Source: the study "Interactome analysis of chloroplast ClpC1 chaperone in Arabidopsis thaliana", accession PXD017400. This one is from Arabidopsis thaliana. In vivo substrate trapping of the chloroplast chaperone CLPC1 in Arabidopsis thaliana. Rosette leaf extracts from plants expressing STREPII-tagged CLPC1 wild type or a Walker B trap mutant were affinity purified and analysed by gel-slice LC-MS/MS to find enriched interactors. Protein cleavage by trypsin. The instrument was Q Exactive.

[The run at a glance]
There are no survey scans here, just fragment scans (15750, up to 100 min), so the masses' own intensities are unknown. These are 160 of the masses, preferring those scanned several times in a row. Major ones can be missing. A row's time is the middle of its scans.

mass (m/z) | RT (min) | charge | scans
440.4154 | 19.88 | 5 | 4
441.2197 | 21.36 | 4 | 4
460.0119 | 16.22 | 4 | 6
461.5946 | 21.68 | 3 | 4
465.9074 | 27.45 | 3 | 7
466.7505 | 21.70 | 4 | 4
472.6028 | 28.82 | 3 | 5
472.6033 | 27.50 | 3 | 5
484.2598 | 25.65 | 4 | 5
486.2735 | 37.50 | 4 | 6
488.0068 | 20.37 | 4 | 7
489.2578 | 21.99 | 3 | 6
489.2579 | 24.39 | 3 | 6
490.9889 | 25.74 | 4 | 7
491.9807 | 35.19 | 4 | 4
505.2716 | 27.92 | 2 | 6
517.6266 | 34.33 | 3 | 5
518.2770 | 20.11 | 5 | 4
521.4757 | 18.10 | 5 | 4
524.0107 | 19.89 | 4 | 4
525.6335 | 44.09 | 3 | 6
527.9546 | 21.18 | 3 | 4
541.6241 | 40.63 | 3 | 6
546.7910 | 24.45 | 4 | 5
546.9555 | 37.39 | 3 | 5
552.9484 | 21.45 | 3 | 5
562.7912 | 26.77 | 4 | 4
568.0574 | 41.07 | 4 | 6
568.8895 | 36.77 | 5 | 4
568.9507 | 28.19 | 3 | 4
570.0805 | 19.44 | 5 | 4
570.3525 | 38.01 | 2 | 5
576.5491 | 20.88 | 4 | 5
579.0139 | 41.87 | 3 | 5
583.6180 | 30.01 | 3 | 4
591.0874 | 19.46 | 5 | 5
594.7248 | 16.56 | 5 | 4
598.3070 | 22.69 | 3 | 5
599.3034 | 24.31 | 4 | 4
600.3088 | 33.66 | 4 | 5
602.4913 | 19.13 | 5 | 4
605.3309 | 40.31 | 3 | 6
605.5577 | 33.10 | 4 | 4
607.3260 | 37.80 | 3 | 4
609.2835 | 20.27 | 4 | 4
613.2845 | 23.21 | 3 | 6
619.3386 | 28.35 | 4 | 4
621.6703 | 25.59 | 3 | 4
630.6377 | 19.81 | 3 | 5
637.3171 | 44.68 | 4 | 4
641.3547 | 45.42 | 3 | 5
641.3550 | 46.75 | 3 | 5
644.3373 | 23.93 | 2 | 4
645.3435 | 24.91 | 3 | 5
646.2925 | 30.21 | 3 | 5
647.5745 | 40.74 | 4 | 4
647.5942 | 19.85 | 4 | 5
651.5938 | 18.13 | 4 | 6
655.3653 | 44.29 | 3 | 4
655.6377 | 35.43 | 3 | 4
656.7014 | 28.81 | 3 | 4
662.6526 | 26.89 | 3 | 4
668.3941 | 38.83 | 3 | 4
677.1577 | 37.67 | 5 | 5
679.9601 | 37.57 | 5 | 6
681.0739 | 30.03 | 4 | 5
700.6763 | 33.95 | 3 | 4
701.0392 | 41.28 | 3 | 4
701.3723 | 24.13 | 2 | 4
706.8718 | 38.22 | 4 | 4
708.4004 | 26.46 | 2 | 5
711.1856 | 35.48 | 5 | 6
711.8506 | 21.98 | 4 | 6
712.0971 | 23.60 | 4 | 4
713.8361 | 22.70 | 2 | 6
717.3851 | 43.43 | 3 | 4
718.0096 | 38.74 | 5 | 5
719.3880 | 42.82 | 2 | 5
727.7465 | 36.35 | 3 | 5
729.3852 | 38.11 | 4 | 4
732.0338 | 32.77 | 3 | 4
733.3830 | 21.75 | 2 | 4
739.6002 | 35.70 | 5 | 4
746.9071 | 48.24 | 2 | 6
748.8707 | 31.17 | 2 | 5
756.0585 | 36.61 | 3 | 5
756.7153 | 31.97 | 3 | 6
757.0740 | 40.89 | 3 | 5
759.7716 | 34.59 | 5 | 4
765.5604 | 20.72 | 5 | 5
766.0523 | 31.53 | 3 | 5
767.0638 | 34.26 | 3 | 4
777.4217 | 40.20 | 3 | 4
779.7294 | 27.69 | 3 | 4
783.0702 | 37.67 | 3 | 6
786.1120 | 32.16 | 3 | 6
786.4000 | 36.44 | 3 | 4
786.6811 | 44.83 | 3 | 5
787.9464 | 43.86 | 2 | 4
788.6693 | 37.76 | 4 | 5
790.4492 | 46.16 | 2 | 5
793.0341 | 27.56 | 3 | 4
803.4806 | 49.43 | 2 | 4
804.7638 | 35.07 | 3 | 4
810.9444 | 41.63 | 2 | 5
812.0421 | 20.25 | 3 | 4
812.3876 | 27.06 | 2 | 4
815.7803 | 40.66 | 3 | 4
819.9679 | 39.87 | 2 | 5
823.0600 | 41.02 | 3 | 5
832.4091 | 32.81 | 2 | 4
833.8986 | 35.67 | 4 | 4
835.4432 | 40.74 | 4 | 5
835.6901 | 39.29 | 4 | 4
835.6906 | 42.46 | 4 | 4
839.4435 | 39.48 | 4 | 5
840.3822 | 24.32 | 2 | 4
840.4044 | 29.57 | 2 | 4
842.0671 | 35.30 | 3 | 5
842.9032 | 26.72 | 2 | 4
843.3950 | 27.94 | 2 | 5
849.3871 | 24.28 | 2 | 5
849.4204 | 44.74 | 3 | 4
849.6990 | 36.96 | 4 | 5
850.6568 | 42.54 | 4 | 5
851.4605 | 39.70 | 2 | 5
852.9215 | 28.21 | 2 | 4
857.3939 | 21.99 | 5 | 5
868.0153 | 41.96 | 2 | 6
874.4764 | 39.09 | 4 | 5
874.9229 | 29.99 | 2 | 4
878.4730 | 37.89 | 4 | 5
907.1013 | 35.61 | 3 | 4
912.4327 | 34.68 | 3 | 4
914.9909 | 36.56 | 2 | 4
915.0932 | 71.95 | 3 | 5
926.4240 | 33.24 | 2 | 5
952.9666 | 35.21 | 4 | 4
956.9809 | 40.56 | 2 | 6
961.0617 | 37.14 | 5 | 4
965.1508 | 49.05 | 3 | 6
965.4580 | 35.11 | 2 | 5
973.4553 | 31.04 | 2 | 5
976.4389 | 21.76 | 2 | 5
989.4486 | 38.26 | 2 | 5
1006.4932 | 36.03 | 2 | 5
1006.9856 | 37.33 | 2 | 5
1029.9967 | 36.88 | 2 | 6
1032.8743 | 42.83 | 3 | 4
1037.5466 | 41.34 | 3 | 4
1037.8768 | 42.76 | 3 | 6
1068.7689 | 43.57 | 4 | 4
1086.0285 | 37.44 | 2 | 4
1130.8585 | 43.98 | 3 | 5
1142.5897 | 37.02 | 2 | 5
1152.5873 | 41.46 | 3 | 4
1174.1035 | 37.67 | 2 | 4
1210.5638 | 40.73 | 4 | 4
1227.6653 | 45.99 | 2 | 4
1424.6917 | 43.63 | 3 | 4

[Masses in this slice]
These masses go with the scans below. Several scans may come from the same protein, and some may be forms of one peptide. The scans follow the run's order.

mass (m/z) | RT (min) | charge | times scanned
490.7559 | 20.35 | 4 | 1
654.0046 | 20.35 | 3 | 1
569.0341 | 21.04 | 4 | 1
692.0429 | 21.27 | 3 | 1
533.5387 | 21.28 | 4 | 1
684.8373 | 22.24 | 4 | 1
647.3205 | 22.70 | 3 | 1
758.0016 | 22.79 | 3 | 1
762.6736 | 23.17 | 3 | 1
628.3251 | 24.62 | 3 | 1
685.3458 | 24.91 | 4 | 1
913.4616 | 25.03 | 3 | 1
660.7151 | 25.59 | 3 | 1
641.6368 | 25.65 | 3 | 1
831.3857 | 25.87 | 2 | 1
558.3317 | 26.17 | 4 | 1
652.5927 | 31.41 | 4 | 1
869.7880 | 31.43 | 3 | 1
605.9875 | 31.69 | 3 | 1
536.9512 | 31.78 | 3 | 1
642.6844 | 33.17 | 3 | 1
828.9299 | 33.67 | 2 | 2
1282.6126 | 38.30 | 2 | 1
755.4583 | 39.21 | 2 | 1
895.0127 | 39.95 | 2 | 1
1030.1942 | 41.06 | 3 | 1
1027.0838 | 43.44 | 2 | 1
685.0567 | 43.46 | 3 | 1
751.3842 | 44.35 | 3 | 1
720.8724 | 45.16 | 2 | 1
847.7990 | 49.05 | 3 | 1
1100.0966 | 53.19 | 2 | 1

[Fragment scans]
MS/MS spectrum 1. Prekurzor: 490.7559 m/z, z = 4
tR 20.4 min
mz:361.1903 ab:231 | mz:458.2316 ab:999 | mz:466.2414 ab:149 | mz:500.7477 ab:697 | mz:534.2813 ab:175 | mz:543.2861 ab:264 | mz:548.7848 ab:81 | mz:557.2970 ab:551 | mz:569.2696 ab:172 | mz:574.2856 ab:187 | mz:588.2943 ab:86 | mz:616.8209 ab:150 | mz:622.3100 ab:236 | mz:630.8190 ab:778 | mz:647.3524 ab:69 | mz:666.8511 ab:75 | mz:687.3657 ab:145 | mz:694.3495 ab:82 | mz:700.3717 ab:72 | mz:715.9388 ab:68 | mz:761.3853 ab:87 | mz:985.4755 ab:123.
Labelled peaks:
y(4) 458.2316
y(6) +LE 700.3717
b(8)++ 500.7477
b(9)++ +I 557.2970
b(10)++ +F 630.8190
b(11)++ +L 687.3657
y(5)-H2O 569.2696
b(9)-NH3++ 548.7848
b(10)-NH3++ 622.3100
int. SHQI 466.2414
Possible identities:
- FKDKESHQIFLEPEGR | probable, 90%
Source protein: tRNA uridine 5-carboxymethylaminomethyl modification enzyme C-terminal subdomain domain-containing protein (AXX17_At2g08580, A0A178VS88)

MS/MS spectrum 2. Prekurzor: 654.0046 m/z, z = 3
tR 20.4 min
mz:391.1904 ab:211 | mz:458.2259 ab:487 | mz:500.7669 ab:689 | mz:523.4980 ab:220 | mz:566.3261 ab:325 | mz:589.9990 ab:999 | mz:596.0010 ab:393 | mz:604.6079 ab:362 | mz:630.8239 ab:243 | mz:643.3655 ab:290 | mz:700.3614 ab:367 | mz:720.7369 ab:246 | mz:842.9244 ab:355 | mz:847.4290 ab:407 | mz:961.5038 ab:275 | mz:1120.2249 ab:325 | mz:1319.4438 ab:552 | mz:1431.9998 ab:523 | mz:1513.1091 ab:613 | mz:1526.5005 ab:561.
Labelled peaks:
y(6) 700.3614
y(7) +F 847.4290
y(14)++ 842.9244
b(3) +FKD 391.1904
b(10)++ 630.8239
Possible identities:
- FKDKESHQIFLEPEGR | probable, 90%
Source protein: tRNA uridine 5-carboxymethylaminomethyl modification enzyme C-terminal subdomain domain-containing protein (AXX17_At2g08580, A0A178VS88)

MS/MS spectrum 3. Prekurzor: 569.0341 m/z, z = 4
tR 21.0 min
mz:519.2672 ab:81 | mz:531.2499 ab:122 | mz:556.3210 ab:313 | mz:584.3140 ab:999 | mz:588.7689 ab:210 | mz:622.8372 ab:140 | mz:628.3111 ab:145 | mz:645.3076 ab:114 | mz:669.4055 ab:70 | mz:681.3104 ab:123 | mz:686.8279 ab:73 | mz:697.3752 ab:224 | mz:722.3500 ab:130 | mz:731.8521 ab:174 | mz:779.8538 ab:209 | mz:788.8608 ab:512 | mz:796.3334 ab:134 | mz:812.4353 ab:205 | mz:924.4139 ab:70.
Labelled peaks:
y(6) 681.3104
y(7) +N(deam) 796.3334
y(8) +K 924.4139
y(9)++ +H 531.2499
y(10)++ +D 588.7689
y(11)++ +I 645.3076
y(14)++ +DAT 788.8608
b(6) 584.3140
b(8) +ID 812.4353
y(12)-H2O++ 686.8279
y(13)-H2O++ 722.3500
y(14)-H2O++ 779.8538
a(6) 556.3210
Possible identities:
- AIRDGAIDATIDHKN(deam)GC(cam)MVSK | probable, 90%
Source protein: 26S proteasome non-ATPase regulatory subunit 3 homolog A (RPN3A, Q9LNU4) (or a close relative)

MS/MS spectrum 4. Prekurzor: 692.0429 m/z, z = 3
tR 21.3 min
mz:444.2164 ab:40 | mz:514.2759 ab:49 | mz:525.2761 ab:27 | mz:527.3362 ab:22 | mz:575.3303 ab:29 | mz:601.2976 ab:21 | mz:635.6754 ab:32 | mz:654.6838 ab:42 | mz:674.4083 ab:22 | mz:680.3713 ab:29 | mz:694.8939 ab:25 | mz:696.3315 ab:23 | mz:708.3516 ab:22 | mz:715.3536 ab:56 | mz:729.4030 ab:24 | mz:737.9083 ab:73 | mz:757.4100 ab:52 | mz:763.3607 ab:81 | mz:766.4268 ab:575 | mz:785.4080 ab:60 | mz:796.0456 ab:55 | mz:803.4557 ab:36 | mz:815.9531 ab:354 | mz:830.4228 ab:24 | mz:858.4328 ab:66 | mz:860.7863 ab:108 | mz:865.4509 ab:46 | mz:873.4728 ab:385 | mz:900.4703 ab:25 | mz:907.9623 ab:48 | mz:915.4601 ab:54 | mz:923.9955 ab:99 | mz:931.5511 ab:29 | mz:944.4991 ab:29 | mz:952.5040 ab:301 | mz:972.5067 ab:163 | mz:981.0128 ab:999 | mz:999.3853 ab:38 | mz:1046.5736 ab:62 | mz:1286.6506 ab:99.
Labelled peaks:
y(5) 575.3303
y(6) +V 674.4083
y(7) +E 803.4557
y(8) +K 931.5511
y(9) +D 1046.5736
y(13)++ 737.9083
y(14)++ +G 766.4268
y(15)++ +V 815.9531
y(16)++ +D 873.4728
y(17)++ +T 923.9955
y(18)++ +G 952.5040
y(19)++ +G 981.0128
b(5) 444.2164
b(17)++ 865.4509
y(13)-NH3++ 729.4030
y(14)-H2O++ 757.4100
y(19)-NH3++ 972.5067
b(6)-H2O 525.2761
Possible identities:
- LGGTDVGSVNKDKEVTEVVK | confident, 99%
Source protein: At2g21860/F7D8.18 (At2g21860, Q9SJ13)

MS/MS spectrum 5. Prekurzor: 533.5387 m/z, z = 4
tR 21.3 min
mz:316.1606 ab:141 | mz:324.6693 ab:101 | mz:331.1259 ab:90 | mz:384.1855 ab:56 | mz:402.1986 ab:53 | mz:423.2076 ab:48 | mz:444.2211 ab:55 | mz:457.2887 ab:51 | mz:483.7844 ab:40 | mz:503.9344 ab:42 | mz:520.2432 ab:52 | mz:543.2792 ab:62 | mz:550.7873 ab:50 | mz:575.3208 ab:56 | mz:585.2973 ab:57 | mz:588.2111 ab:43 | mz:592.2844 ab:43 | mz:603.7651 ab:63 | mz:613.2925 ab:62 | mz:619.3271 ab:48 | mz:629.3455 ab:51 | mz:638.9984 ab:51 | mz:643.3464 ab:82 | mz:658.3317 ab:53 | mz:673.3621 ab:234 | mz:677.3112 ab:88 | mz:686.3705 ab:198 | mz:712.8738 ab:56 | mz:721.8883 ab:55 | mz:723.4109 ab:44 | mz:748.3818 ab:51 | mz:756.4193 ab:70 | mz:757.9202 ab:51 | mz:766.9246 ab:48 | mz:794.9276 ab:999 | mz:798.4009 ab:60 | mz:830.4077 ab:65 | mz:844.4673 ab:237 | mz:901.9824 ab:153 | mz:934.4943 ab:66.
Labelled peaks:
y(14)++ 794.9276
y(15)++ +V 844.4673
y(16)++ +D 901.9824
b(6) 543.2792
int. GGTD 331.1259
Possible identities:
- LGGTDVGSVNKDK(cam)EVTEVVK | unlikely, 10%
- LGGTDVGSVNK(cam)DKEVTEVVK | unlikely, 10%
- LGGTDVGSVNKDKE(cam)VTEVVK | unlikely, 5%
Source protein: At2g21860/F7D8.18 (At2g21860, Q9SJ13), if the peptide is right

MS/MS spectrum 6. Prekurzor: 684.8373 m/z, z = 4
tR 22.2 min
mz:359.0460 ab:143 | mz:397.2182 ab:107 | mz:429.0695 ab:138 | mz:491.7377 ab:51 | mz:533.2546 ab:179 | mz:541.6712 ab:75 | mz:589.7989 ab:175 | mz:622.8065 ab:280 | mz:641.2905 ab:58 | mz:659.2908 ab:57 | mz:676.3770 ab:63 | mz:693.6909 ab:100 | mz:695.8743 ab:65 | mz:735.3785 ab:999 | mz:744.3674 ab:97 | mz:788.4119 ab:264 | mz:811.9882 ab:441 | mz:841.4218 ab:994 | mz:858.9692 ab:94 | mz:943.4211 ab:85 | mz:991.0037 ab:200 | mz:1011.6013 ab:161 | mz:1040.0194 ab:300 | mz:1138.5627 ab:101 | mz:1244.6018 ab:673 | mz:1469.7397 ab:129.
Labelled peaks:
y(7) 788.4119
y(11) 1244.6018
y(11)++ 622.8065
y(13) +PK 1469.7397
y(13)++ 735.3785
y(15)++ +PD 841.4218
y(18)++ +DAI 991.0037
b(6) 659.2908
y(21)-H2O++ 1138.5627
Possible identities:
- AELESEPDAIPDPKPETEPETKGEK | probable, 90%
Source protein: Probable protein phosphatase 2C 76 (At5g53140, Q94AT1)

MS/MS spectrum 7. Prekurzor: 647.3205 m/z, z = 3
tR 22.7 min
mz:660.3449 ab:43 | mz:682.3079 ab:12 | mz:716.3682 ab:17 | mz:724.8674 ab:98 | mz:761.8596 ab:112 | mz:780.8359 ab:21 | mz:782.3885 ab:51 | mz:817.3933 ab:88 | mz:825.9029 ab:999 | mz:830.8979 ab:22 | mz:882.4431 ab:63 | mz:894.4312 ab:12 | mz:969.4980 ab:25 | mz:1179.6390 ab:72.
Labelled peaks:
y(14)++ 782.3885
b(16)++ 825.9029
b(16)-NH3++ 817.3933
Possible identities:
- AFASTIRELDAAFAADDR | possible, 60%
Source protein: Nonsense-mediated mRNA decay factor SMG7-like (SMG7L, Q9FZ99), if the peptide is right

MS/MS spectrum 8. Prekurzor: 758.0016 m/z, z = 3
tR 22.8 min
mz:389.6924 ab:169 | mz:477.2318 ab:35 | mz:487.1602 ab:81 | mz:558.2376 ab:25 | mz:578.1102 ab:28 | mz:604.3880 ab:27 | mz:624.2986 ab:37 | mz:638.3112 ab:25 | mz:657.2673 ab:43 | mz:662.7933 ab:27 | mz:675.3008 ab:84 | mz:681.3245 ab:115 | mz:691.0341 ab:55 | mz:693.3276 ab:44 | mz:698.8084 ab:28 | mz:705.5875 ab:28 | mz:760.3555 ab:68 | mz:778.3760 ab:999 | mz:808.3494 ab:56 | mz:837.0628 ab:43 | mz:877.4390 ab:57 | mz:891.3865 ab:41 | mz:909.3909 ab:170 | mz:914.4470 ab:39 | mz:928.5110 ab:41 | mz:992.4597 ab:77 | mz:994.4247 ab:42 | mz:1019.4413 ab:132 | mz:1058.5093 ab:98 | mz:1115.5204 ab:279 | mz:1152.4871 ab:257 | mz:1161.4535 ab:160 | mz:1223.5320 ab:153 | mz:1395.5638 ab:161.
Labelled peaks:
y(4) 477.2318
y(5) +F 624.2986
y(6) +G 681.3245
y(7) +P 778.3760
y(7)++ 389.6924
y(8) +V 877.4390
y(9) +D 992.4597
y(10) +C(cam) 1152.4871
y(19)++ 1019.4413
b(7) 693.3276
b(8) +D 808.3494
b(9) +T 909.3909
b(13) 1395.5638
y(7)-H2O 760.3555
b(7)-H2O 675.3008
b(9)-H2O 891.3865
int. PNC(cam)D 487.1602
Possible identities:
- AYGSGKEDTPNC(cam)DVPGFENSK | confident, 99%
Source protein: protein-synthesizing GTPase (At1g04170, A0A384KBB6)

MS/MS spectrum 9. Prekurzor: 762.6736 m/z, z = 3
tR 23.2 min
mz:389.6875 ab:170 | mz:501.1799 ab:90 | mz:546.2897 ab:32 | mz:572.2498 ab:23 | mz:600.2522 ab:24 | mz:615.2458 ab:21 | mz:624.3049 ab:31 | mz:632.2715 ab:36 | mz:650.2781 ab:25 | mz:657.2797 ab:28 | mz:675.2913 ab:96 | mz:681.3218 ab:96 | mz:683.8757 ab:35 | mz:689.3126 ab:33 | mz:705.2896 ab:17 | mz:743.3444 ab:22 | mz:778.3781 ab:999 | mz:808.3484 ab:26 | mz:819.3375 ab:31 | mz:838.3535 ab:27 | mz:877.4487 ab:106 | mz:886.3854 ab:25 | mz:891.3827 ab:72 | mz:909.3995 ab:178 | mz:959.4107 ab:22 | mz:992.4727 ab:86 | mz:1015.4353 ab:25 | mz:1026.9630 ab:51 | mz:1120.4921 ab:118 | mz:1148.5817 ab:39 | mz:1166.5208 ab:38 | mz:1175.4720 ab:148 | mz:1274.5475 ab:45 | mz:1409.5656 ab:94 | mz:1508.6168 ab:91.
Labelled peaks:
y(5) 624.3049
y(6) +G 681.3218
y(7) +P 778.3781
y(7)++ 389.6875
y(8) +V 877.4487
y(9) +D 992.4727
y(10) +C(pam) 1166.5208
y(12)++ +PN 689.3126
b(8) 808.3484
b(9) +T 909.3995
b(11) +PN 1120.4921
b(13) +C(pam)D 1409.5656
b(13)++ 705.2896
b(14) +V 1508.6168
y(11)-NH3++ 632.2715
b(9)-H2O 891.3827
int. PNC(pam)D 501.1799
Possible identities:
- AYGSGKEDTPNC(pam)DVPGFENSK | possible, 40%
Source protein: protein-synthesizing GTPase (At1g04170, A0A384KBB6), if the peptide is right

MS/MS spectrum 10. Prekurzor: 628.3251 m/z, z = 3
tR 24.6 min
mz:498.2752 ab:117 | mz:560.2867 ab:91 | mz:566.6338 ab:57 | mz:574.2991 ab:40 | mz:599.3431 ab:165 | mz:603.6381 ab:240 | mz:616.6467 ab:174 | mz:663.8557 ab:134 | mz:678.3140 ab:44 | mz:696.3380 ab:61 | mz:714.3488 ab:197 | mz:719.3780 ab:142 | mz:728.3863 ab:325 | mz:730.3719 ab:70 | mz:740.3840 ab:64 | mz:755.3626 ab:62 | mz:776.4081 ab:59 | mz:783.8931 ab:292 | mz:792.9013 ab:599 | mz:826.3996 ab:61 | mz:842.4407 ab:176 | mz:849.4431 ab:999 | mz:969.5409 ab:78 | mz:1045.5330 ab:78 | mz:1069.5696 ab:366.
Labelled peaks:
y(4) 498.2752
y(6) +TD 714.3488
y(7) +K 842.4407
y(10) +GGI 1069.5696
y(11)++ +K 599.3431
y(12)++ +E 663.8557
y(13)++ +E 728.3863
y(14)++ +E 792.9013
y(15)++ +L 849.4431
y(15)+++ 566.6338
y(6)-H2O 696.3380
y(13)-H2O++ 719.3780
y(14)-H2O++ 783.8931
Possible identities:
- GQLEEEKGGIKTDGFFK | confident, 99%
Source protein: Monodehydroascorbate reductase 3 (MDAR3, Q9SR59)

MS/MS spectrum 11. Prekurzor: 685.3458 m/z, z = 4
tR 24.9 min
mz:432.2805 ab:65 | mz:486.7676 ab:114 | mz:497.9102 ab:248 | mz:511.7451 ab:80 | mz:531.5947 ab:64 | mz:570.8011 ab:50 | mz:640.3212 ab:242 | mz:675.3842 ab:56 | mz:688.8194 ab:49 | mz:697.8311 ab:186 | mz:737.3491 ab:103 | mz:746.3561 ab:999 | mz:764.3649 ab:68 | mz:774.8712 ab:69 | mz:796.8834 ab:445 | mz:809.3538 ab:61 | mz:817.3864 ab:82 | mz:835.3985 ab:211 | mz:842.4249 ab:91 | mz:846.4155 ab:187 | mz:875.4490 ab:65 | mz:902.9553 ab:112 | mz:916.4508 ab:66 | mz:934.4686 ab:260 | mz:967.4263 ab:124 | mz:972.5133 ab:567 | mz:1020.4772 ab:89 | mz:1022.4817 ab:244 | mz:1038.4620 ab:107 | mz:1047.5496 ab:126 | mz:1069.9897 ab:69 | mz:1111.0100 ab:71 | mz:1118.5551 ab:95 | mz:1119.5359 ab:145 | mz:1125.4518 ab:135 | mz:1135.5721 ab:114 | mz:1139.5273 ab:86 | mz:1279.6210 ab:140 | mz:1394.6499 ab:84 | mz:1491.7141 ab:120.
Labelled peaks:
y(5) 675.3842
y(7) +AE 875.4490
y(8) +P 972.5133
y(8)++ 486.7676
y(9) +Y 1135.5721
y(11) +GS 1279.6210
y(11)++ 640.3212
y(12) +D 1394.6499
y(12)++ 697.8311
y(13) +P 1491.7141
y(13)++ 746.3561
y(13)+++ 497.9102
y(14)++ +T 796.8834
y(14)+++ 531.5947
y(15)++ +V 846.4155
y(16)++ +L 902.9553
b(8) 764.3649
b(9) +A 835.3985
b(10) +V 934.4686
b(11) +L 1047.5496
y(9)-NH3 1118.5551
y(12)-H2O++ 688.8194
y(13)-H2O++ 737.3491
b(9)-H2O 817.3864
b(10)-H2O 916.4508
Possible identities:
- VAGQSYTGAVLVTPDGSYPAEKDKER | probable, 90%
Source protein: At2g21860/F7D8.18 (At2g21860, Q9SJ13)

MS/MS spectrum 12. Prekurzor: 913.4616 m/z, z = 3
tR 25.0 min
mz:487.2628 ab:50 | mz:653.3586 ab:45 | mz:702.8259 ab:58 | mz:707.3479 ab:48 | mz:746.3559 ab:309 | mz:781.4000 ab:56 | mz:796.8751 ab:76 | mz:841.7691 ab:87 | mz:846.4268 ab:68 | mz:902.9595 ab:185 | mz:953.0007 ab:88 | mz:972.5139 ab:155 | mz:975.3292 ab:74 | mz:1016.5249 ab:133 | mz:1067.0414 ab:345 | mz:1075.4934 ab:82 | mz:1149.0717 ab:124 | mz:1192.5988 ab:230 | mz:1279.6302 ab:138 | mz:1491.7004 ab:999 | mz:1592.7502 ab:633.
Same neutral mass as scan 11, at another charge and at about the same time. Recurring here: scan 11's y(8), y(11), y(13), y(13)++, y(14)++, y(15)++ and y(16)++.
Labelled peaks:
y(8) 972.5139
y(11) +GSY 1279.6302
y(13) +PD 1491.7004
y(13)++ 746.3559
y(14) +T 1592.7502
y(14)++ 796.8751
y(15)++ +V 846.4268
y(16)++ +L 902.9595
y(19)++ +GAV 1016.5249
y(20)++ +T 1067.0414
b(7) 707.3479
Possible identities:
- VAGQSYTGAVLVTPDGSYPAEKDKER | probable, 90%
Source protein: At2g21860/F7D8.18 (At2g21860, Q9SJ13)

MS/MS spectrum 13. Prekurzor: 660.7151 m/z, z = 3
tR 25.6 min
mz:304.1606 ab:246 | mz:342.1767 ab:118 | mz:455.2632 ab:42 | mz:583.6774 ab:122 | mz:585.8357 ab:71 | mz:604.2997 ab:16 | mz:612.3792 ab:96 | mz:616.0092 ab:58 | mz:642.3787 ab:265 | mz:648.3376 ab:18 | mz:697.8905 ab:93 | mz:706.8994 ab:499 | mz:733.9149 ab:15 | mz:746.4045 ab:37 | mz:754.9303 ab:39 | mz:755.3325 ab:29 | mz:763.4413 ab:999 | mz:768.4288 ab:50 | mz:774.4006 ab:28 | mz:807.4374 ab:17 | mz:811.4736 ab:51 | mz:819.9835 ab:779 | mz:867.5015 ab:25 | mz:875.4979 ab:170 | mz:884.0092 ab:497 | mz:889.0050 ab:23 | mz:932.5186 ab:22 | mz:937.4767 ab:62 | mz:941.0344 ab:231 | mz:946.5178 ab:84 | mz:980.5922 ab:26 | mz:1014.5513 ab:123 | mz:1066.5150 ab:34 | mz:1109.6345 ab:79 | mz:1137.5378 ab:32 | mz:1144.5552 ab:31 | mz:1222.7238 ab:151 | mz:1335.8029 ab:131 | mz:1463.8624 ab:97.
Labelled peaks:
y(2) +ER 304.1606
y(5) +TKD 648.3376
y(10)++ 585.8357
y(11)++ +I 642.3787
y(12)++ +E 706.8994
y(13)++ +I 763.4413
y(14)++ +L 819.9835
y(15)++ +Q 884.0092
y(16)++ +N 941.0344
b(3) +VNQ 342.1767
b(4) +L 455.2632
y(12)-H2O++ 697.8905
y(13)-NH3++ 754.9303
y(14)-NH3++ 811.4736
y(15)-NH3++ 875.4979
y(16)-NH3++ 932.5186
Possible identities:
- VNQLIEIRPGIVTKDER | confident, 99%
Source protein: protein-synthesizing GTPase (At1g04170, A0A384KBB6)

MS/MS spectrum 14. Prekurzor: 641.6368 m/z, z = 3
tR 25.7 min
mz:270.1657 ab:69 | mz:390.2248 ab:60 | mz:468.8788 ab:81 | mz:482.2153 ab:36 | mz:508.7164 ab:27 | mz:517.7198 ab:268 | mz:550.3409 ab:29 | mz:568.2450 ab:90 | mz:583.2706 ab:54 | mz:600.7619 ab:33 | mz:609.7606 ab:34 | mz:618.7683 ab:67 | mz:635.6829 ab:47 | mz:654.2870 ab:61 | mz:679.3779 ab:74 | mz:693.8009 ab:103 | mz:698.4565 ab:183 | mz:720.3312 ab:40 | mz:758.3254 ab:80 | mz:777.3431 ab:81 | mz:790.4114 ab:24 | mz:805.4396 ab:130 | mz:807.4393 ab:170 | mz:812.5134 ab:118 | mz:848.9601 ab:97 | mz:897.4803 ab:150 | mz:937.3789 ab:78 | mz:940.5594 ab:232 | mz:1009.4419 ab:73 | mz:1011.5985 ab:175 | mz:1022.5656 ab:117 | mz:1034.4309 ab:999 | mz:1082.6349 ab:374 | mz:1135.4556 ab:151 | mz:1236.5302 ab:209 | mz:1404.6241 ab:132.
Labelled peaks:
y(3) +FC(cam)R 482.2153
y(4) +T 583.2706
y(5) +H 720.3312
y(6) +G 777.3431
y(7) +C(cam) 937.3789
y(8) +P 1034.4309
y(8)++ 517.7198
y(9)++ +T 568.2450
y(10) +T 1236.5302
y(10)++ 618.7683
y(11)++ +A 654.2870
y(12) +P 1404.6241
y(8)-H2O++ 508.7164
y(10)-H2O++ 609.7606
y(12)-H2O++ 693.8009
y(13)-H2O++ 758.3254
Possible identities:
- LLYEPATTPC(cam)GHTFC(cam)R | confident, 99%
Source protein: Zinc finger (C3HC4-type RING finger) family protein (IAP1, F4ICB5)

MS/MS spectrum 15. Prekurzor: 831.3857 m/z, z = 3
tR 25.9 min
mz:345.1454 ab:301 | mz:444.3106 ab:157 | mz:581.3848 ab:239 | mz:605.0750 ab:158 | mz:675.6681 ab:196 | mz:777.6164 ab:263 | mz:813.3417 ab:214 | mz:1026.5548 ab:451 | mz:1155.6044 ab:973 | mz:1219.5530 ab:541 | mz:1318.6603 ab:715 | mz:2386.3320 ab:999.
Labelled peaks:
y(4) 444.3106
y(5) +H 581.3848
y(9) 1026.5548
y(10) +E 1155.6044
y(11) +Y 1318.6603
Possible identities:
- VNLDSGC(cam)NENAYETTNEHALIK | possible, 60%
Source protein: Patatin-like protein 2 (PLP2, O48723), if the peptide is right

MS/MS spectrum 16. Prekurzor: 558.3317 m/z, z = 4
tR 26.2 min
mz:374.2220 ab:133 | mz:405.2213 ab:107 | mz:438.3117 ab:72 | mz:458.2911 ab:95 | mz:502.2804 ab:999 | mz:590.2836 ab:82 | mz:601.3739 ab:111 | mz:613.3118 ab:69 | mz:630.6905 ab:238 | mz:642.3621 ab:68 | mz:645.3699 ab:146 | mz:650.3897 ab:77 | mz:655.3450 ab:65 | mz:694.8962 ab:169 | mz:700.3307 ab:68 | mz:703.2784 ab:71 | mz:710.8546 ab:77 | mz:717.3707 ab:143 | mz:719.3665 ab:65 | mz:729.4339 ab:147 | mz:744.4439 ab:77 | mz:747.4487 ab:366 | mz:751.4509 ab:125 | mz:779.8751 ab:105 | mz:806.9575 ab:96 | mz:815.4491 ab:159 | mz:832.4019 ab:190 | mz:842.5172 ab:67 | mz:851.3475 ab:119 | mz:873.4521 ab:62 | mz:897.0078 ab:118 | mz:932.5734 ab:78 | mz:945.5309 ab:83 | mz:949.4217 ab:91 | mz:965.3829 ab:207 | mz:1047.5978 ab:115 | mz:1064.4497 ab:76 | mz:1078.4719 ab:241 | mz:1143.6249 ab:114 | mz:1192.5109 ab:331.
Labelled peaks:
y(5) 650.3897
y(6) +P 747.4487
y(6)++ 374.2220
y(8) +GK 932.5734
y(9) +D 1047.5978
y(11)++ +NK 645.3699
y(12)++ +V 694.8962
y(13)++ +I 751.4509
y(15)++ +YQ 897.0078
y(16)++ +P 945.5309
y(16)+++ 630.6905
b(4) 438.3117
b(5) +Y 601.3739
b(6) +Q 729.4339
b(7) +I 842.5172
y(14)-NH3++ 806.9575
Possible identities:
- KLVPYQIVNKDGKPYIQVK | confident, 99%
Source protein: Heat shock 70 kDa protein BIP1 (BIP1, Q9LKR3) (or a close relative)

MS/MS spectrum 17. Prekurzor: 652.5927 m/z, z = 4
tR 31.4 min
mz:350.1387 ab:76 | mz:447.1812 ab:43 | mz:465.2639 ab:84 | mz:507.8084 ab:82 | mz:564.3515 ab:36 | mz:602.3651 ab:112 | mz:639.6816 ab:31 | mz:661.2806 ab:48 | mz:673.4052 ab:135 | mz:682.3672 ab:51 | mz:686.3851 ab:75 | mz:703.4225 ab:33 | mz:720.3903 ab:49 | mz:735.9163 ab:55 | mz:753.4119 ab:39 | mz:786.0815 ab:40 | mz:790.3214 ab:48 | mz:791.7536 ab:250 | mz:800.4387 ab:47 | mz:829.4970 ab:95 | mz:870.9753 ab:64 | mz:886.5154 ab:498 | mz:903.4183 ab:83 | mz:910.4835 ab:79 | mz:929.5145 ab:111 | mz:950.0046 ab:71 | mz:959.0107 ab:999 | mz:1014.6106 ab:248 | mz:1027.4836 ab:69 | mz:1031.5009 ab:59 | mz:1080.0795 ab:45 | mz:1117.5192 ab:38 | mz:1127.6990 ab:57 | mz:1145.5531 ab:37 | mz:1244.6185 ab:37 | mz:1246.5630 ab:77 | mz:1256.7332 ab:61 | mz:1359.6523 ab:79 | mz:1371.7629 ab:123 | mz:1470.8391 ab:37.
Labelled peaks:
y(6) 602.3651
y(7) +A 673.4052
y(9) +GV 829.4970
y(10) +G 886.5154
y(11) +K 1014.6106
y(11)++ 507.8084
y(12) +I 1127.6990
y(12)++ 564.3515
y(13) +E 1256.7332
y(14) +D 1371.7629
y(14)++ 686.3851
y(15) +V 1470.8391
y(15)++ 735.9163
y(16)++ +E 800.4387
y(18)++ +GY 910.4835
y(19)++ +P 959.0107
y(19)+++ 639.6816
y(21)++ +NK 1080.0795
y(21)+++ 720.3903
y(22)+++ +V 753.4119
y(23)+++ +D 791.7536
b(3) +SFD 350.1387
y(19)-H2O++ 950.0046
int. PGYEVD 661.2806
Possible identities:
- SFDVNKPGYEVDEIKGGVAGGSILR | confident, 99%
Source protein: protein-synthesizing GTPase (At1g04170, A0A384KBB6)

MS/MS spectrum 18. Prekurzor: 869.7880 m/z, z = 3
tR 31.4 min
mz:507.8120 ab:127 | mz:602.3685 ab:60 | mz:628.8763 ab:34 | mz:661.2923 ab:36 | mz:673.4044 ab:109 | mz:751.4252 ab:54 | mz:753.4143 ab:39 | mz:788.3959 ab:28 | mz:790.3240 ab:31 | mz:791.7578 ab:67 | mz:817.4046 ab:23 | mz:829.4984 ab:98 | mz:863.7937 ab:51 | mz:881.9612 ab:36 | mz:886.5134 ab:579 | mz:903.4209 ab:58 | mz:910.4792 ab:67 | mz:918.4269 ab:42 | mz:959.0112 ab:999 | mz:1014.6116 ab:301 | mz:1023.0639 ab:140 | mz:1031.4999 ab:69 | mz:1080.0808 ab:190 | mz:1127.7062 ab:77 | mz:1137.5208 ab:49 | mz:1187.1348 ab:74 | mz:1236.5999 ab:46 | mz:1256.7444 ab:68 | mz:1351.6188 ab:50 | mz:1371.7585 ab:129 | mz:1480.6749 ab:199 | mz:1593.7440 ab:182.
The same neutral mass as scan 17, at another charge and at about the same time. The peaks in common include scan 17's y(12), y(13), y(14), y(18)++, y(19)++, y(21)++, y(22)+++ and y(23)+++.
Labelled peaks:
y(6) 602.3685
y(7) +A 673.4044
y(9) +GV 829.4984
y(10) +G 886.5134
y(11) +K 1014.6116
y(11)++ 507.8120
y(12) +I 1127.7062
y(13) +E 1256.7444
y(13)++ 628.8763
y(14) +D 1371.7585
y(17)++ +YEV 881.9612
y(18)++ +G 910.4792
y(19)++ +P 959.0112
y(20)++ +K 1023.0639
y(21)++ +N 1080.0808
y(22)+++ +V 753.4143
y(23)++ +D 1187.1348
y(23)+++ 791.7578
b(7) 788.3959
b(10) +GYE 1137.5208
b(11) +V 1236.5999
b(12) +D 1351.6188
b(13) +E 1480.6749
b(14) +I 1593.7440
b(17)++ +KGG 918.4269
prec-H2O+++ 863.7937
Possible identities:
- SFDVNKPGYEVDEIKGGVAGGSILR | confident, 99%
Source protein: protein-synthesizing GTPase (At1g04170, A0A384KBB6)

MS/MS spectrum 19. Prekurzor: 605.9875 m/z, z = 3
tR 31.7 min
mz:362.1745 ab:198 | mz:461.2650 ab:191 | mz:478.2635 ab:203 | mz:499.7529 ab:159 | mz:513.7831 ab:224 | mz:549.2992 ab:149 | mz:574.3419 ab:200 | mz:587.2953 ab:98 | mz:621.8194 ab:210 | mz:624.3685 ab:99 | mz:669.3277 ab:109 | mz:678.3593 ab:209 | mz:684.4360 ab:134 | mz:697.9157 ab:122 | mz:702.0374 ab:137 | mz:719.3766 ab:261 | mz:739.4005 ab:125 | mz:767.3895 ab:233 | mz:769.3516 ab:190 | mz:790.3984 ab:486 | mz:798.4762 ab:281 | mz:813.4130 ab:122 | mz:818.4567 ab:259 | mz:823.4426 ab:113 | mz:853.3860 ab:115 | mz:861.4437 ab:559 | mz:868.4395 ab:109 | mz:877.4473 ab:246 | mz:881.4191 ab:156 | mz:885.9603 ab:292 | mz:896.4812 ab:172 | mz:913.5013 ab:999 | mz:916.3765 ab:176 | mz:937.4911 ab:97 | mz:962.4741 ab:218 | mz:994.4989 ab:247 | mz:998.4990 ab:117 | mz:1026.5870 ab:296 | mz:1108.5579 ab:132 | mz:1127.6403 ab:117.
Labelled peaks:
y(6) 719.3766
y(7) +A 790.3984
y(8) +A 861.4437
y(9) +H 998.4990
y(9)++ 499.7529
y(11)++ +PF 621.8194
y(12)++ +L 678.3593
b(5) 574.3419
b(7) +PF 818.4567
b(8)++ +H 478.2635
b(9)++ +A 513.7831
b(10)++ +A 549.2992
b(8)-H2O 937.4911
Possible identities:
- (pyro)-QLHVLPFHAALSQESR | probable, 90%
Source protein: DEAD-box ATP-dependent RNA helicase 50 (RH50, Q8GUG7)

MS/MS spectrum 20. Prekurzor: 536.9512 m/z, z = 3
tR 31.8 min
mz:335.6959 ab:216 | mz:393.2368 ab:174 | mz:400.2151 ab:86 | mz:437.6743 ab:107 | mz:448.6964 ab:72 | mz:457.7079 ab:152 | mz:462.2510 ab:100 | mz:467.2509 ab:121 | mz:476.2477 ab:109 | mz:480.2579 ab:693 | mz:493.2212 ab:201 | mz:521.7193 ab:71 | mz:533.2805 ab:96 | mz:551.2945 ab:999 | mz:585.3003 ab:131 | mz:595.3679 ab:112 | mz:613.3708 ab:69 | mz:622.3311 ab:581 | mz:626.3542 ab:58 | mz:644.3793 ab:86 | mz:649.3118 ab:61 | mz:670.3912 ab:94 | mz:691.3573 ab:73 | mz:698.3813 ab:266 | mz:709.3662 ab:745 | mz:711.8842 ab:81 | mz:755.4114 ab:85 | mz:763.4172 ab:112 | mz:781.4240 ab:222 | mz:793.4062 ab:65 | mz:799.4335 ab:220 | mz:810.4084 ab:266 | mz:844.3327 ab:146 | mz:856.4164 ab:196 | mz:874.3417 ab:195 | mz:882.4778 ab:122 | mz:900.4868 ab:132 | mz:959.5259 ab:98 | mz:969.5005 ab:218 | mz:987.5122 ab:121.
Labelled peaks:
y(4) 480.2579
y(5) +A 551.2945
y(6) +A 622.3311
y(7) +S 709.3662
y(8) +T 810.4084
y(13)++ 711.8842
b(5) 585.3003
b(6) +L 698.3813
b(7) +T 799.4335
b(7)++ 400.2151
b(8) +T 900.4868
b(9) +S 987.5122
y(4)-H2O 462.2510
y(5)-H2O 533.2805
y(7)-H2O 691.3573
b(7)-H2O 781.4240
b(8)-H2O 882.4778
b(9)-H2O 969.5005
a(6) 670.3912
Possible identities:
- ADLRELTTSAASFAR | confident, 99%
Source protein: Zinc finger (C3HC4-type RING finger) family protein (IAP1, F4ICB5)

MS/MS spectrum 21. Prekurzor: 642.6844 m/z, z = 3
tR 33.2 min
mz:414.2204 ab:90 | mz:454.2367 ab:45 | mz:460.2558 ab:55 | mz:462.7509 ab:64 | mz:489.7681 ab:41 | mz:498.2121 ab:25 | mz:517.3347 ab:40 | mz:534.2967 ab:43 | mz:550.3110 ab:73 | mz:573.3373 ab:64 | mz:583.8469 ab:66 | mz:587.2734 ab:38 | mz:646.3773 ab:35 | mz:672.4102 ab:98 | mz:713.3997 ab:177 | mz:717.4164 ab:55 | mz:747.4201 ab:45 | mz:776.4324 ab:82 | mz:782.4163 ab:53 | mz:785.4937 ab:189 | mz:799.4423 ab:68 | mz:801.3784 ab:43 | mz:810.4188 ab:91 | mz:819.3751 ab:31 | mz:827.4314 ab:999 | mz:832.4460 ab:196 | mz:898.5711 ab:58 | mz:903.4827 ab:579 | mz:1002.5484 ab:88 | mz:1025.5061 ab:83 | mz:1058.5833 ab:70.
Labelled peaks:
y(5) 517.3347
y(6) +E 646.3773
y(7) +A 717.4164
y(8) +D 832.4460
y(9) +A 903.4827
y(10) +V 1002.5484
y(11)++ +P 550.3110
b(6) 713.3997
b(7) +N 827.4314
b(7)++ 414.2204
b(8)++ +P 462.7509
b(7)-NH3 810.4188
b(8)-NH3++ 454.2367
a(7) 799.4423
Possible identities:
- LRLNSENPVADAESIVAK | probable, 90%
Source protein: 26S proteasome non-ATPase regulatory subunit 3 homolog A (RPN3A, Q9LNU4)
Apparently also in the isolation window: MGPTILVLSPTR [z=2] - y(4) 460.2558, y(5) 573.3373, y(6) 672.4102, y(7) 785.4937, y(8) 898.5711

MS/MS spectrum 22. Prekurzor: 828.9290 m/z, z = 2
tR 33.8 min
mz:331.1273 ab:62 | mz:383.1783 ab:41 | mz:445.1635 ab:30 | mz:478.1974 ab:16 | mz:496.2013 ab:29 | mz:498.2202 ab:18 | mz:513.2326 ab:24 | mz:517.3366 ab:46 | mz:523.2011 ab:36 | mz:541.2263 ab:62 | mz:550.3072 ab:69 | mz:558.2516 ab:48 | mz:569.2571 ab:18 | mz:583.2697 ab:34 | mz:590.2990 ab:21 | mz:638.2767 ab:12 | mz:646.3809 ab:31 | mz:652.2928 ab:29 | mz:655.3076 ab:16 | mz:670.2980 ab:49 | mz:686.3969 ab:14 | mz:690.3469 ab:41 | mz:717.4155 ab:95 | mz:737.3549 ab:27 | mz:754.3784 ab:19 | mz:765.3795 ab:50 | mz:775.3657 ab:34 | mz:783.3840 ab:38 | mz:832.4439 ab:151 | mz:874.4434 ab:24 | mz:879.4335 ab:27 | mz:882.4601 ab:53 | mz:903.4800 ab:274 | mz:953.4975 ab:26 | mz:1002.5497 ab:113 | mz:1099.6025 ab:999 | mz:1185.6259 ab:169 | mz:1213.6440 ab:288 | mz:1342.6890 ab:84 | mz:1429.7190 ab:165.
Compared with scan 21, this peptide measures about 269.19 Da lighter. Recurring here: scan 21's y(5), y(6), y(7), y(8), y(9), y(10) and y(11)++. Moved by the same mass: that scan's b(7) to 558.2516 (b(5) here).
Labelled peaks:
y(5) 517.3366
y(6) +E 646.3809
y(7) +A 717.4155
y(8) +D 832.4439
y(9) +A 903.4800
y(10) +V 1002.5497
y(11) +P 1099.6025
y(11)++ 550.3072
y(12) +N 1213.6440
y(13) +E 1342.6890
y(14) +S 1429.7190
b(5) 558.2516
b(6) +P 655.3076
b(7) +V 754.3784
b(5)-NH3 541.2263
b(6)-NH3 638.2767
b(7)-NH3 737.3549
int. NSE 331.1273
int. PVADAE 583.2697
Possible identities:
- LNSENPVADAESIVAK | confident, 99%
Source protein: 26S proteasome non-ATPase regulatory subunit 3 homolog A (RPN3A, Q9LNU4)

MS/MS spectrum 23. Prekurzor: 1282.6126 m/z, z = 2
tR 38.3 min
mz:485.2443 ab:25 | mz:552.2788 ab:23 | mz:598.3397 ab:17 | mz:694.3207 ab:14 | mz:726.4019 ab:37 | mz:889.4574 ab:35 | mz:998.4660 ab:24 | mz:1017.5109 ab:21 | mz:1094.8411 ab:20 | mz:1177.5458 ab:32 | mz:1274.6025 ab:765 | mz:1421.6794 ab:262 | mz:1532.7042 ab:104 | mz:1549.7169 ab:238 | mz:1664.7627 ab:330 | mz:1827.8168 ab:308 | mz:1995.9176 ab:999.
Labelled peaks:
y(3) +FYR 485.2443
y(4) +L 598.3397
y(5) +Q 726.4019
y(6) +Y 889.4574
y(7) +Q 1017.5109
y(8) +C(cam) 1177.5458
y(9) +P 1274.6025
y(10) +F 1421.6794
y(11) +Q 1549.7169
y(12) +D 1664.7627
y(13) +Y 1827.8168
y(15) +PA 1995.9176
y(15)++ 998.4660
y(11)-NH3 1532.7042
b(6)-NH3 552.2788
Possible identities:
- VVAGQNPAYDQFPC(cam)QYQLFYR | confident, 99%
Source protein: At2g21860/F7D8.18 (At2g21860, Q9SJ13)

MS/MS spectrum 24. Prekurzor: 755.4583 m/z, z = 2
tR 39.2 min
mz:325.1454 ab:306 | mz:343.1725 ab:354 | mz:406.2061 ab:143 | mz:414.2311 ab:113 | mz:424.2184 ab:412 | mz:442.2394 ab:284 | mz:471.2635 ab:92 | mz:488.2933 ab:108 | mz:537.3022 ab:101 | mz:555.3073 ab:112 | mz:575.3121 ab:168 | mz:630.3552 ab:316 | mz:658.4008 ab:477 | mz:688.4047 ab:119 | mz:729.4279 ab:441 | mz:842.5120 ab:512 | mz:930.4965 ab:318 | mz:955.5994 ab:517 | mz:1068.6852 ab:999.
Labelled peaks:
y(7) 658.4008
y(8) +A 729.4279
y(9) +L 842.5120
y(10) +L 955.5994
y(11) +I 1068.6852
y(5)-NH3 471.2635
b(5)-H2O 424.2184
b(6)-H2O 537.3022
Possible identities:
- SGPTVILLAGLQGVGK | probable, 90%
Source protein: Signal recognition particle subunit SRP54, chloroplastic (FFC, P37107)

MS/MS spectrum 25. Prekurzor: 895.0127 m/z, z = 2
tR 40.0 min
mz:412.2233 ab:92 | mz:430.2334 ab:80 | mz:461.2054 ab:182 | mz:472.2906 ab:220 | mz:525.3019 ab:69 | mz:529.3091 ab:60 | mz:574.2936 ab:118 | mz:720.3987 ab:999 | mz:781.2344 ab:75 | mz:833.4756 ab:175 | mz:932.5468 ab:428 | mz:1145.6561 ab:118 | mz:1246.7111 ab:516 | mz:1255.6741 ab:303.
Labelled peaks:
y(6) 720.3987
y(7) +I 833.4756
y(8) +V 932.5468
y(10) +NV 1145.6561
y(11) +T 1246.7111
b(4) 430.2334
b(4)-H2O 412.2233
b(5)-H2O 525.3019
int. PTFD 461.2054
int. PTFDI 574.2936
Possible identities:
- LSQTLTNVVIPTFDIK | probable, 90%
Source protein: Patatin-like protein 2 (PLP2, O48723)

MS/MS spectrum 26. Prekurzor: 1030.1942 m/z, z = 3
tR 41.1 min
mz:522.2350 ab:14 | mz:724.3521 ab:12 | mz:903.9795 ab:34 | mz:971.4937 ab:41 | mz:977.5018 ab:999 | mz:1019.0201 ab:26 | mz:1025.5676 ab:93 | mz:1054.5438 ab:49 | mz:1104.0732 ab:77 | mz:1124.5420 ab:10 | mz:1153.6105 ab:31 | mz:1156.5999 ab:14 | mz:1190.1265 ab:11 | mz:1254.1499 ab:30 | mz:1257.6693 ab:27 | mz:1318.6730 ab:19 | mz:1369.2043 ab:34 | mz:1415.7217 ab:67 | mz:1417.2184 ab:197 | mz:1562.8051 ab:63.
Labelled peaks:
y(5) 522.2350
y(16)++ 903.9795
y(18)++ +TE 1019.0201
y(19)++ +A 1054.5438
y(20)++ +V 1104.0732
y(21)++ +V 1153.6105
y(26)++ 1417.2184
y(27)+++ +P 977.5018
Possible identities:
- ASPPTEEAVVATEPLTREDLIAYLASGC(cam)K | probable, 90%
Source protein: Glutamate--cysteine ligase, chloroplastic (GSH1, P46309)

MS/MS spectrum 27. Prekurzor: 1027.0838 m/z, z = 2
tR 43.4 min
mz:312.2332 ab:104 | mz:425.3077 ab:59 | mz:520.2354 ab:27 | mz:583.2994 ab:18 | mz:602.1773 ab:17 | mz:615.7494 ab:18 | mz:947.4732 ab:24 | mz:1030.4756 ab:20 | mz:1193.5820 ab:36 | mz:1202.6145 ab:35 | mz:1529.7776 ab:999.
Labelled peaks:
y(4) 520.2354
y(8) 947.4732
y(14) 1529.7776
b(3) +VIV 312.2332
b(4) +L 425.3077
Possible identities:
- VIVLVPTAELASQVLANC(cam)R | probable, 90%
Source protein: DEAD-box ATP-dependent RNA helicase 50 (RH50, Q8GUG7)

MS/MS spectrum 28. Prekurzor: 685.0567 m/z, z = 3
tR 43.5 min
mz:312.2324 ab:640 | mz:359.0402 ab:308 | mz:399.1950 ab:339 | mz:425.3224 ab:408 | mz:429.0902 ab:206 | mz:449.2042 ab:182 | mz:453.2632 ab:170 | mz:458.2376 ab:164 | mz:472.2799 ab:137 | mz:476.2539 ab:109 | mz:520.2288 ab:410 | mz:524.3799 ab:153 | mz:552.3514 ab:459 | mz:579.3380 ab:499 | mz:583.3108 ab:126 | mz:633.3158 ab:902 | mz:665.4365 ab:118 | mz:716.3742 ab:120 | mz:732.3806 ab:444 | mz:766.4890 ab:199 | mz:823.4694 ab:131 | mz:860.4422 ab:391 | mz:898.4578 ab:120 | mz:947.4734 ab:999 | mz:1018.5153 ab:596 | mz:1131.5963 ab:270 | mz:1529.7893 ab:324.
Same neutral mass as scan 27, in a different charge state and at about the same time. The peaks in common include that scan's b(3), y(4), y(8) and y(14).
Labelled peaks:
y(4) 520.2288
y(5) +L 633.3158
y(6) +V 732.3806
y(7) +Q 860.4422
y(8) +S 947.4734
y(9) +A 1018.5153
y(10) +L 1131.5963
y(14) 1529.7893
b(3) +VIV 312.2324
b(5) +LV 524.3799
int. PTAELA 583.3108
Possible identities:
- VIVLVPTAELASQVLANC(cam)R | confident, 99%
Source protein: DEAD-box ATP-dependent RNA helicase 50 (RH50, Q8GUG7)

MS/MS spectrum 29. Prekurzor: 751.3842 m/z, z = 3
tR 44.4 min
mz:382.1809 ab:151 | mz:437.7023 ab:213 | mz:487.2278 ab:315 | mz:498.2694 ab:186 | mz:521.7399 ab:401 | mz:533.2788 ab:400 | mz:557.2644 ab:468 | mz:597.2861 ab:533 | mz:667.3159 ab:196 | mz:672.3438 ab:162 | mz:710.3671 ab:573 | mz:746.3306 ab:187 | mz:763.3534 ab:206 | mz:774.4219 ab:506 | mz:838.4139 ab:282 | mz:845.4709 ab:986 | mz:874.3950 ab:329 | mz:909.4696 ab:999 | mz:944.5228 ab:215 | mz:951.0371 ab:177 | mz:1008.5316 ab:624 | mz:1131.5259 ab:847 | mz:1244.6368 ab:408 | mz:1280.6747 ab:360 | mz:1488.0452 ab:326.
Labelled peaks:
y(4) 597.2861
y(5) +I 710.3671
y(6) +Q 838.4139
y(7) +A 909.4696
y(8) +V 1008.5316
b(7) 746.3306
b(8) +Q 874.3950
b(8)++ 437.7023
b(9)++ +V 487.2278
b(11) +SA 1131.5259
b(13)++ +LV 672.3438
y(6)-CH4SO 774.4219
b(10)-H2O++ 521.7399
b(11)-H2O++ 557.2644
Possible identities:
- DSGKTEQQVSALVAQIFQM(ox)R | probable, 90%
Source protein: Signal recognition particle subunit SRP54, chloroplastic (FFC, P37107)

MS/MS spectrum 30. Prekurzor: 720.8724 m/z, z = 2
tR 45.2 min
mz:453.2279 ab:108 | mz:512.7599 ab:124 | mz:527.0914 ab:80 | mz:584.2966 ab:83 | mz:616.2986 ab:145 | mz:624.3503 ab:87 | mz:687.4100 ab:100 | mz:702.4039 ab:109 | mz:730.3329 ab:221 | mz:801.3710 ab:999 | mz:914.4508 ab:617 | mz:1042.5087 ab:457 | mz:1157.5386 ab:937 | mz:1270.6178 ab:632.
Labelled peaks:
y(3) +FMR 453.2279
y(4) +Y 616.2986
y(5) +N 730.3329
y(6) +A 801.3710
y(7) +L 914.4508
y(8) +Q 1042.5087
y(9) +D 1157.5386
y(10) +L 1270.6178
Possible identities:
- AVLDQLANYFMR | confident, 99%
Source protein: COP9 signalosome complex subunit 3 (AT9943_LOCUS19111, A0A7G2FEI6)

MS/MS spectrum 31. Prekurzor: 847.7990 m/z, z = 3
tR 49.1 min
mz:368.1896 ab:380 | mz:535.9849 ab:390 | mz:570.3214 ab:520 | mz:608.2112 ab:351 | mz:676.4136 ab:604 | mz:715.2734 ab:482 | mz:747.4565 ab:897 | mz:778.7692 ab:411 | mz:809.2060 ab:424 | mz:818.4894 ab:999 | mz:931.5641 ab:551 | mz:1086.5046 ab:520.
Labelled peaks:
y(6) 676.4136
y(7) +A 747.4565
y(8) +A 818.4894
y(9) +L 931.5641
b(5) 570.3214
Possible identities:
- VDKNIPGSDVAAETAAALAAAAIVFR | possible, 60%
Source protein: Endoglucanase 17 (At4g02290, O81416), if the peptide is right

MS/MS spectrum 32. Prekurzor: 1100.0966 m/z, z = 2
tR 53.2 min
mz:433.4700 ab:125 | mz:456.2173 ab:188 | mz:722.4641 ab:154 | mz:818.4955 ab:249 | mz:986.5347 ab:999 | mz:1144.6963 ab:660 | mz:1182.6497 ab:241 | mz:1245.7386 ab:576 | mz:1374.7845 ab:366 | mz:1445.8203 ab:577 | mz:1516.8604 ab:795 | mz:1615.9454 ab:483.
Labelled peaks:
y(8) 818.4955
y(12) 1144.6963
y(13) +T 1245.7386
y(14) +E 1374.7845
y(15) +A 1445.8203
y(16) +A 1516.8604
y(17) +V 1615.9454
y(21)++ 986.5347
Possible identities:
- NIPGSDVAAETAAALAAAAIVFR | probable, 90%
Source protein: Endoglucanase 17 (At4g02290, O81416)

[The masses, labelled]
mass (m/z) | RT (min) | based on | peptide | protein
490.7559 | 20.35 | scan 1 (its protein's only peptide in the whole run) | FKDKESHQIFLEPEGR | tRNA uridine 5-carboxymethylaminomethyl modification enzyme C-terminal subdomain domain-containing protein (A0A178VS88) (rests on one peptide)
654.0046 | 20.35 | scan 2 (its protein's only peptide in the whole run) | FKDKESHQIFLEPEGR | tRNA uridine 5-carboxymethylaminomethyl modification enzyme C-terminal subdomain domain-containing protein (A0A178VS88) (rests on one peptide)
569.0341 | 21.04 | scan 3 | AIRDGAIDATIDHKN(deam)GC(cam)MVSK | RPN3A (or a close relative)
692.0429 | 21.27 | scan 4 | LGGTDVGSVNKDKEVTEVVK | At2g21860/F7D8.18 (Q9SJ13)
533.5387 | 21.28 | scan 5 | LGGTDVGSVNKDK(cam)EVTEVVK (only a guess) | At2g21860/F7D8.18 (Q9SJ13), if the peptide is right
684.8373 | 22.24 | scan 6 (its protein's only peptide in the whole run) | AELESEPDAIPDPKPETEPETKGEK | At5g53140 (rests on one peptide)
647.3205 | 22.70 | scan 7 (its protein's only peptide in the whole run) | AFASTIRELDAAFAADDR (uncertain) | SMG7L, if the peptide is right (rests on one peptide)
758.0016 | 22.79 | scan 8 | AYGSGKEDTPNC(cam)DVPGFENSK | protein-synthesizing GTPase (A0A384KBB6)
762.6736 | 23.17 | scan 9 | AYGSGKEDTPNC(pam)DVPGFENSK (only a guess) | protein-synthesizing GTPase (A0A384KBB6), if the peptide is right
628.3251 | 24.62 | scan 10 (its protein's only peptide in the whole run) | GQLEEEKGGIKTDGFFK | MDAR3 (rests on one peptide)
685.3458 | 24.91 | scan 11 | VAGQSYTGAVLVTPDGSYPAEKDKER | At2g21860/F7D8.18 (Q9SJ13)
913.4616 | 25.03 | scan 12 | VAGQSYTGAVLVTPDGSYPAEKDKER | At2g21860/F7D8.18 (Q9SJ13)
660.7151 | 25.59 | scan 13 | VNQLIEIRPGIVTKDER | protein-synthesizing GTPase (A0A384KBB6)
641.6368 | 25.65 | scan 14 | LLYEPATTPC(cam)GHTFC(cam)R | IAP1
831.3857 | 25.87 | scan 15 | VNLDSGC(cam)NENAYETTNEHALIK (uncertain) | PLP2, if the peptide is right
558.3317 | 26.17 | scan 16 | KLVPYQIVNKDGKPYIQVK | BIP1 (or a close relative)
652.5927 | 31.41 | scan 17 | SFDVNKPGYEVDEIKGGVAGGSILR | protein-synthesizing GTPase (A0A384KBB6)
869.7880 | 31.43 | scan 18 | SFDVNKPGYEVDEIKGGVAGGSILR | protein-synthesizing GTPase (A0A384KBB6)
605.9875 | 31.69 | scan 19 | (pyro)-QLHVLPFHAALSQESR | RH50
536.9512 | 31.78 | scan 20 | ADLRELTTSAASFAR | IAP1
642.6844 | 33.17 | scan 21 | LRLNSENPVADAESIVAK | RPN3A
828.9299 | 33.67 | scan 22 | LNSENPVADAESIVAK | RPN3A
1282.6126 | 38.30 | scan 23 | VVAGQNPAYDQFPC(cam)QYQLFYR | At2g21860/F7D8.18 (Q9SJ13)
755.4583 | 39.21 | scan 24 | SGPTVILLAGLQGVGK | FFC
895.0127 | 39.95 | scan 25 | LSQTLTNVVIPTFDIK | PLP2
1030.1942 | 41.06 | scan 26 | ASPPTEEAVVATEPLTREDLIAYLASGC(cam)K | GSH1
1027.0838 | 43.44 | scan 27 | VIVLVPTAELASQVLANC(cam)R | RH50
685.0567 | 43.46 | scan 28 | VIVLVPTAELASQVLANC(cam)R | RH50
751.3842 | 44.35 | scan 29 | DSGKTEQQVSALVAQIFQM(ox)R | FFC
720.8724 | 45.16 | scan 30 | AVLDQLANYFMR | COP9 signalosome complex subunit 3 (A0A7G2FEI6)
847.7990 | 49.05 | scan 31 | VDKNIPGSDVAAETAAALAAAAIVFR (uncertain) | At4g02290, if the peptide is right
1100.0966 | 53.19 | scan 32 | NIPGSDVAAETAAALAAAAIVFR | At4g02290

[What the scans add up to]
- Scans 3, 21 and 22: 3 peptides of 26S proteasome non-ATPase regulatory subunit 3 homolog A (RPN3A, Q9LNU4). These scans cover residues 379-417 of its 488 residues. 1 of the peptides could also come from a close relative.
- Scans 4, 11, 12 and 23: 3 peptides of At2g21860/F7D8.18 (At2g21860, Q9SJ13). These scans cover residues 176-195, 347-367 and 444-469 of its 522 residues. Scan 5 may belong here too.
- Scans 8, 13, 17 and 18: 3 peptides of protein-synthesizing GTPase (At1g04170, A0A384KBB6). These scans cover residues 96-116, 254-278 and 283-299 of its 465 residues. Scan 9 may belong here too.
- Scans 14 and 20: 2 peptides of Zinc finger (C3HC4-type RING finger) family protein (IAP1, F4ICB5). These scans cover residues 202-217 and 390-404 of its 491 residues.
- Scans 19, 27 and 28: 2 peptides of DEAD-box ATP-dependent RNA helicase 50 (RH50, Q8GUG7). These scans cover residues 454-472 and 664-679 of its 781 residues.
- Scans 24 and 29: 2 peptides of Signal recognition particle subunit SRP54, chloroplastic (FFC, P37107). These scans cover residues 174-189 and 480-499 of its 564 residues.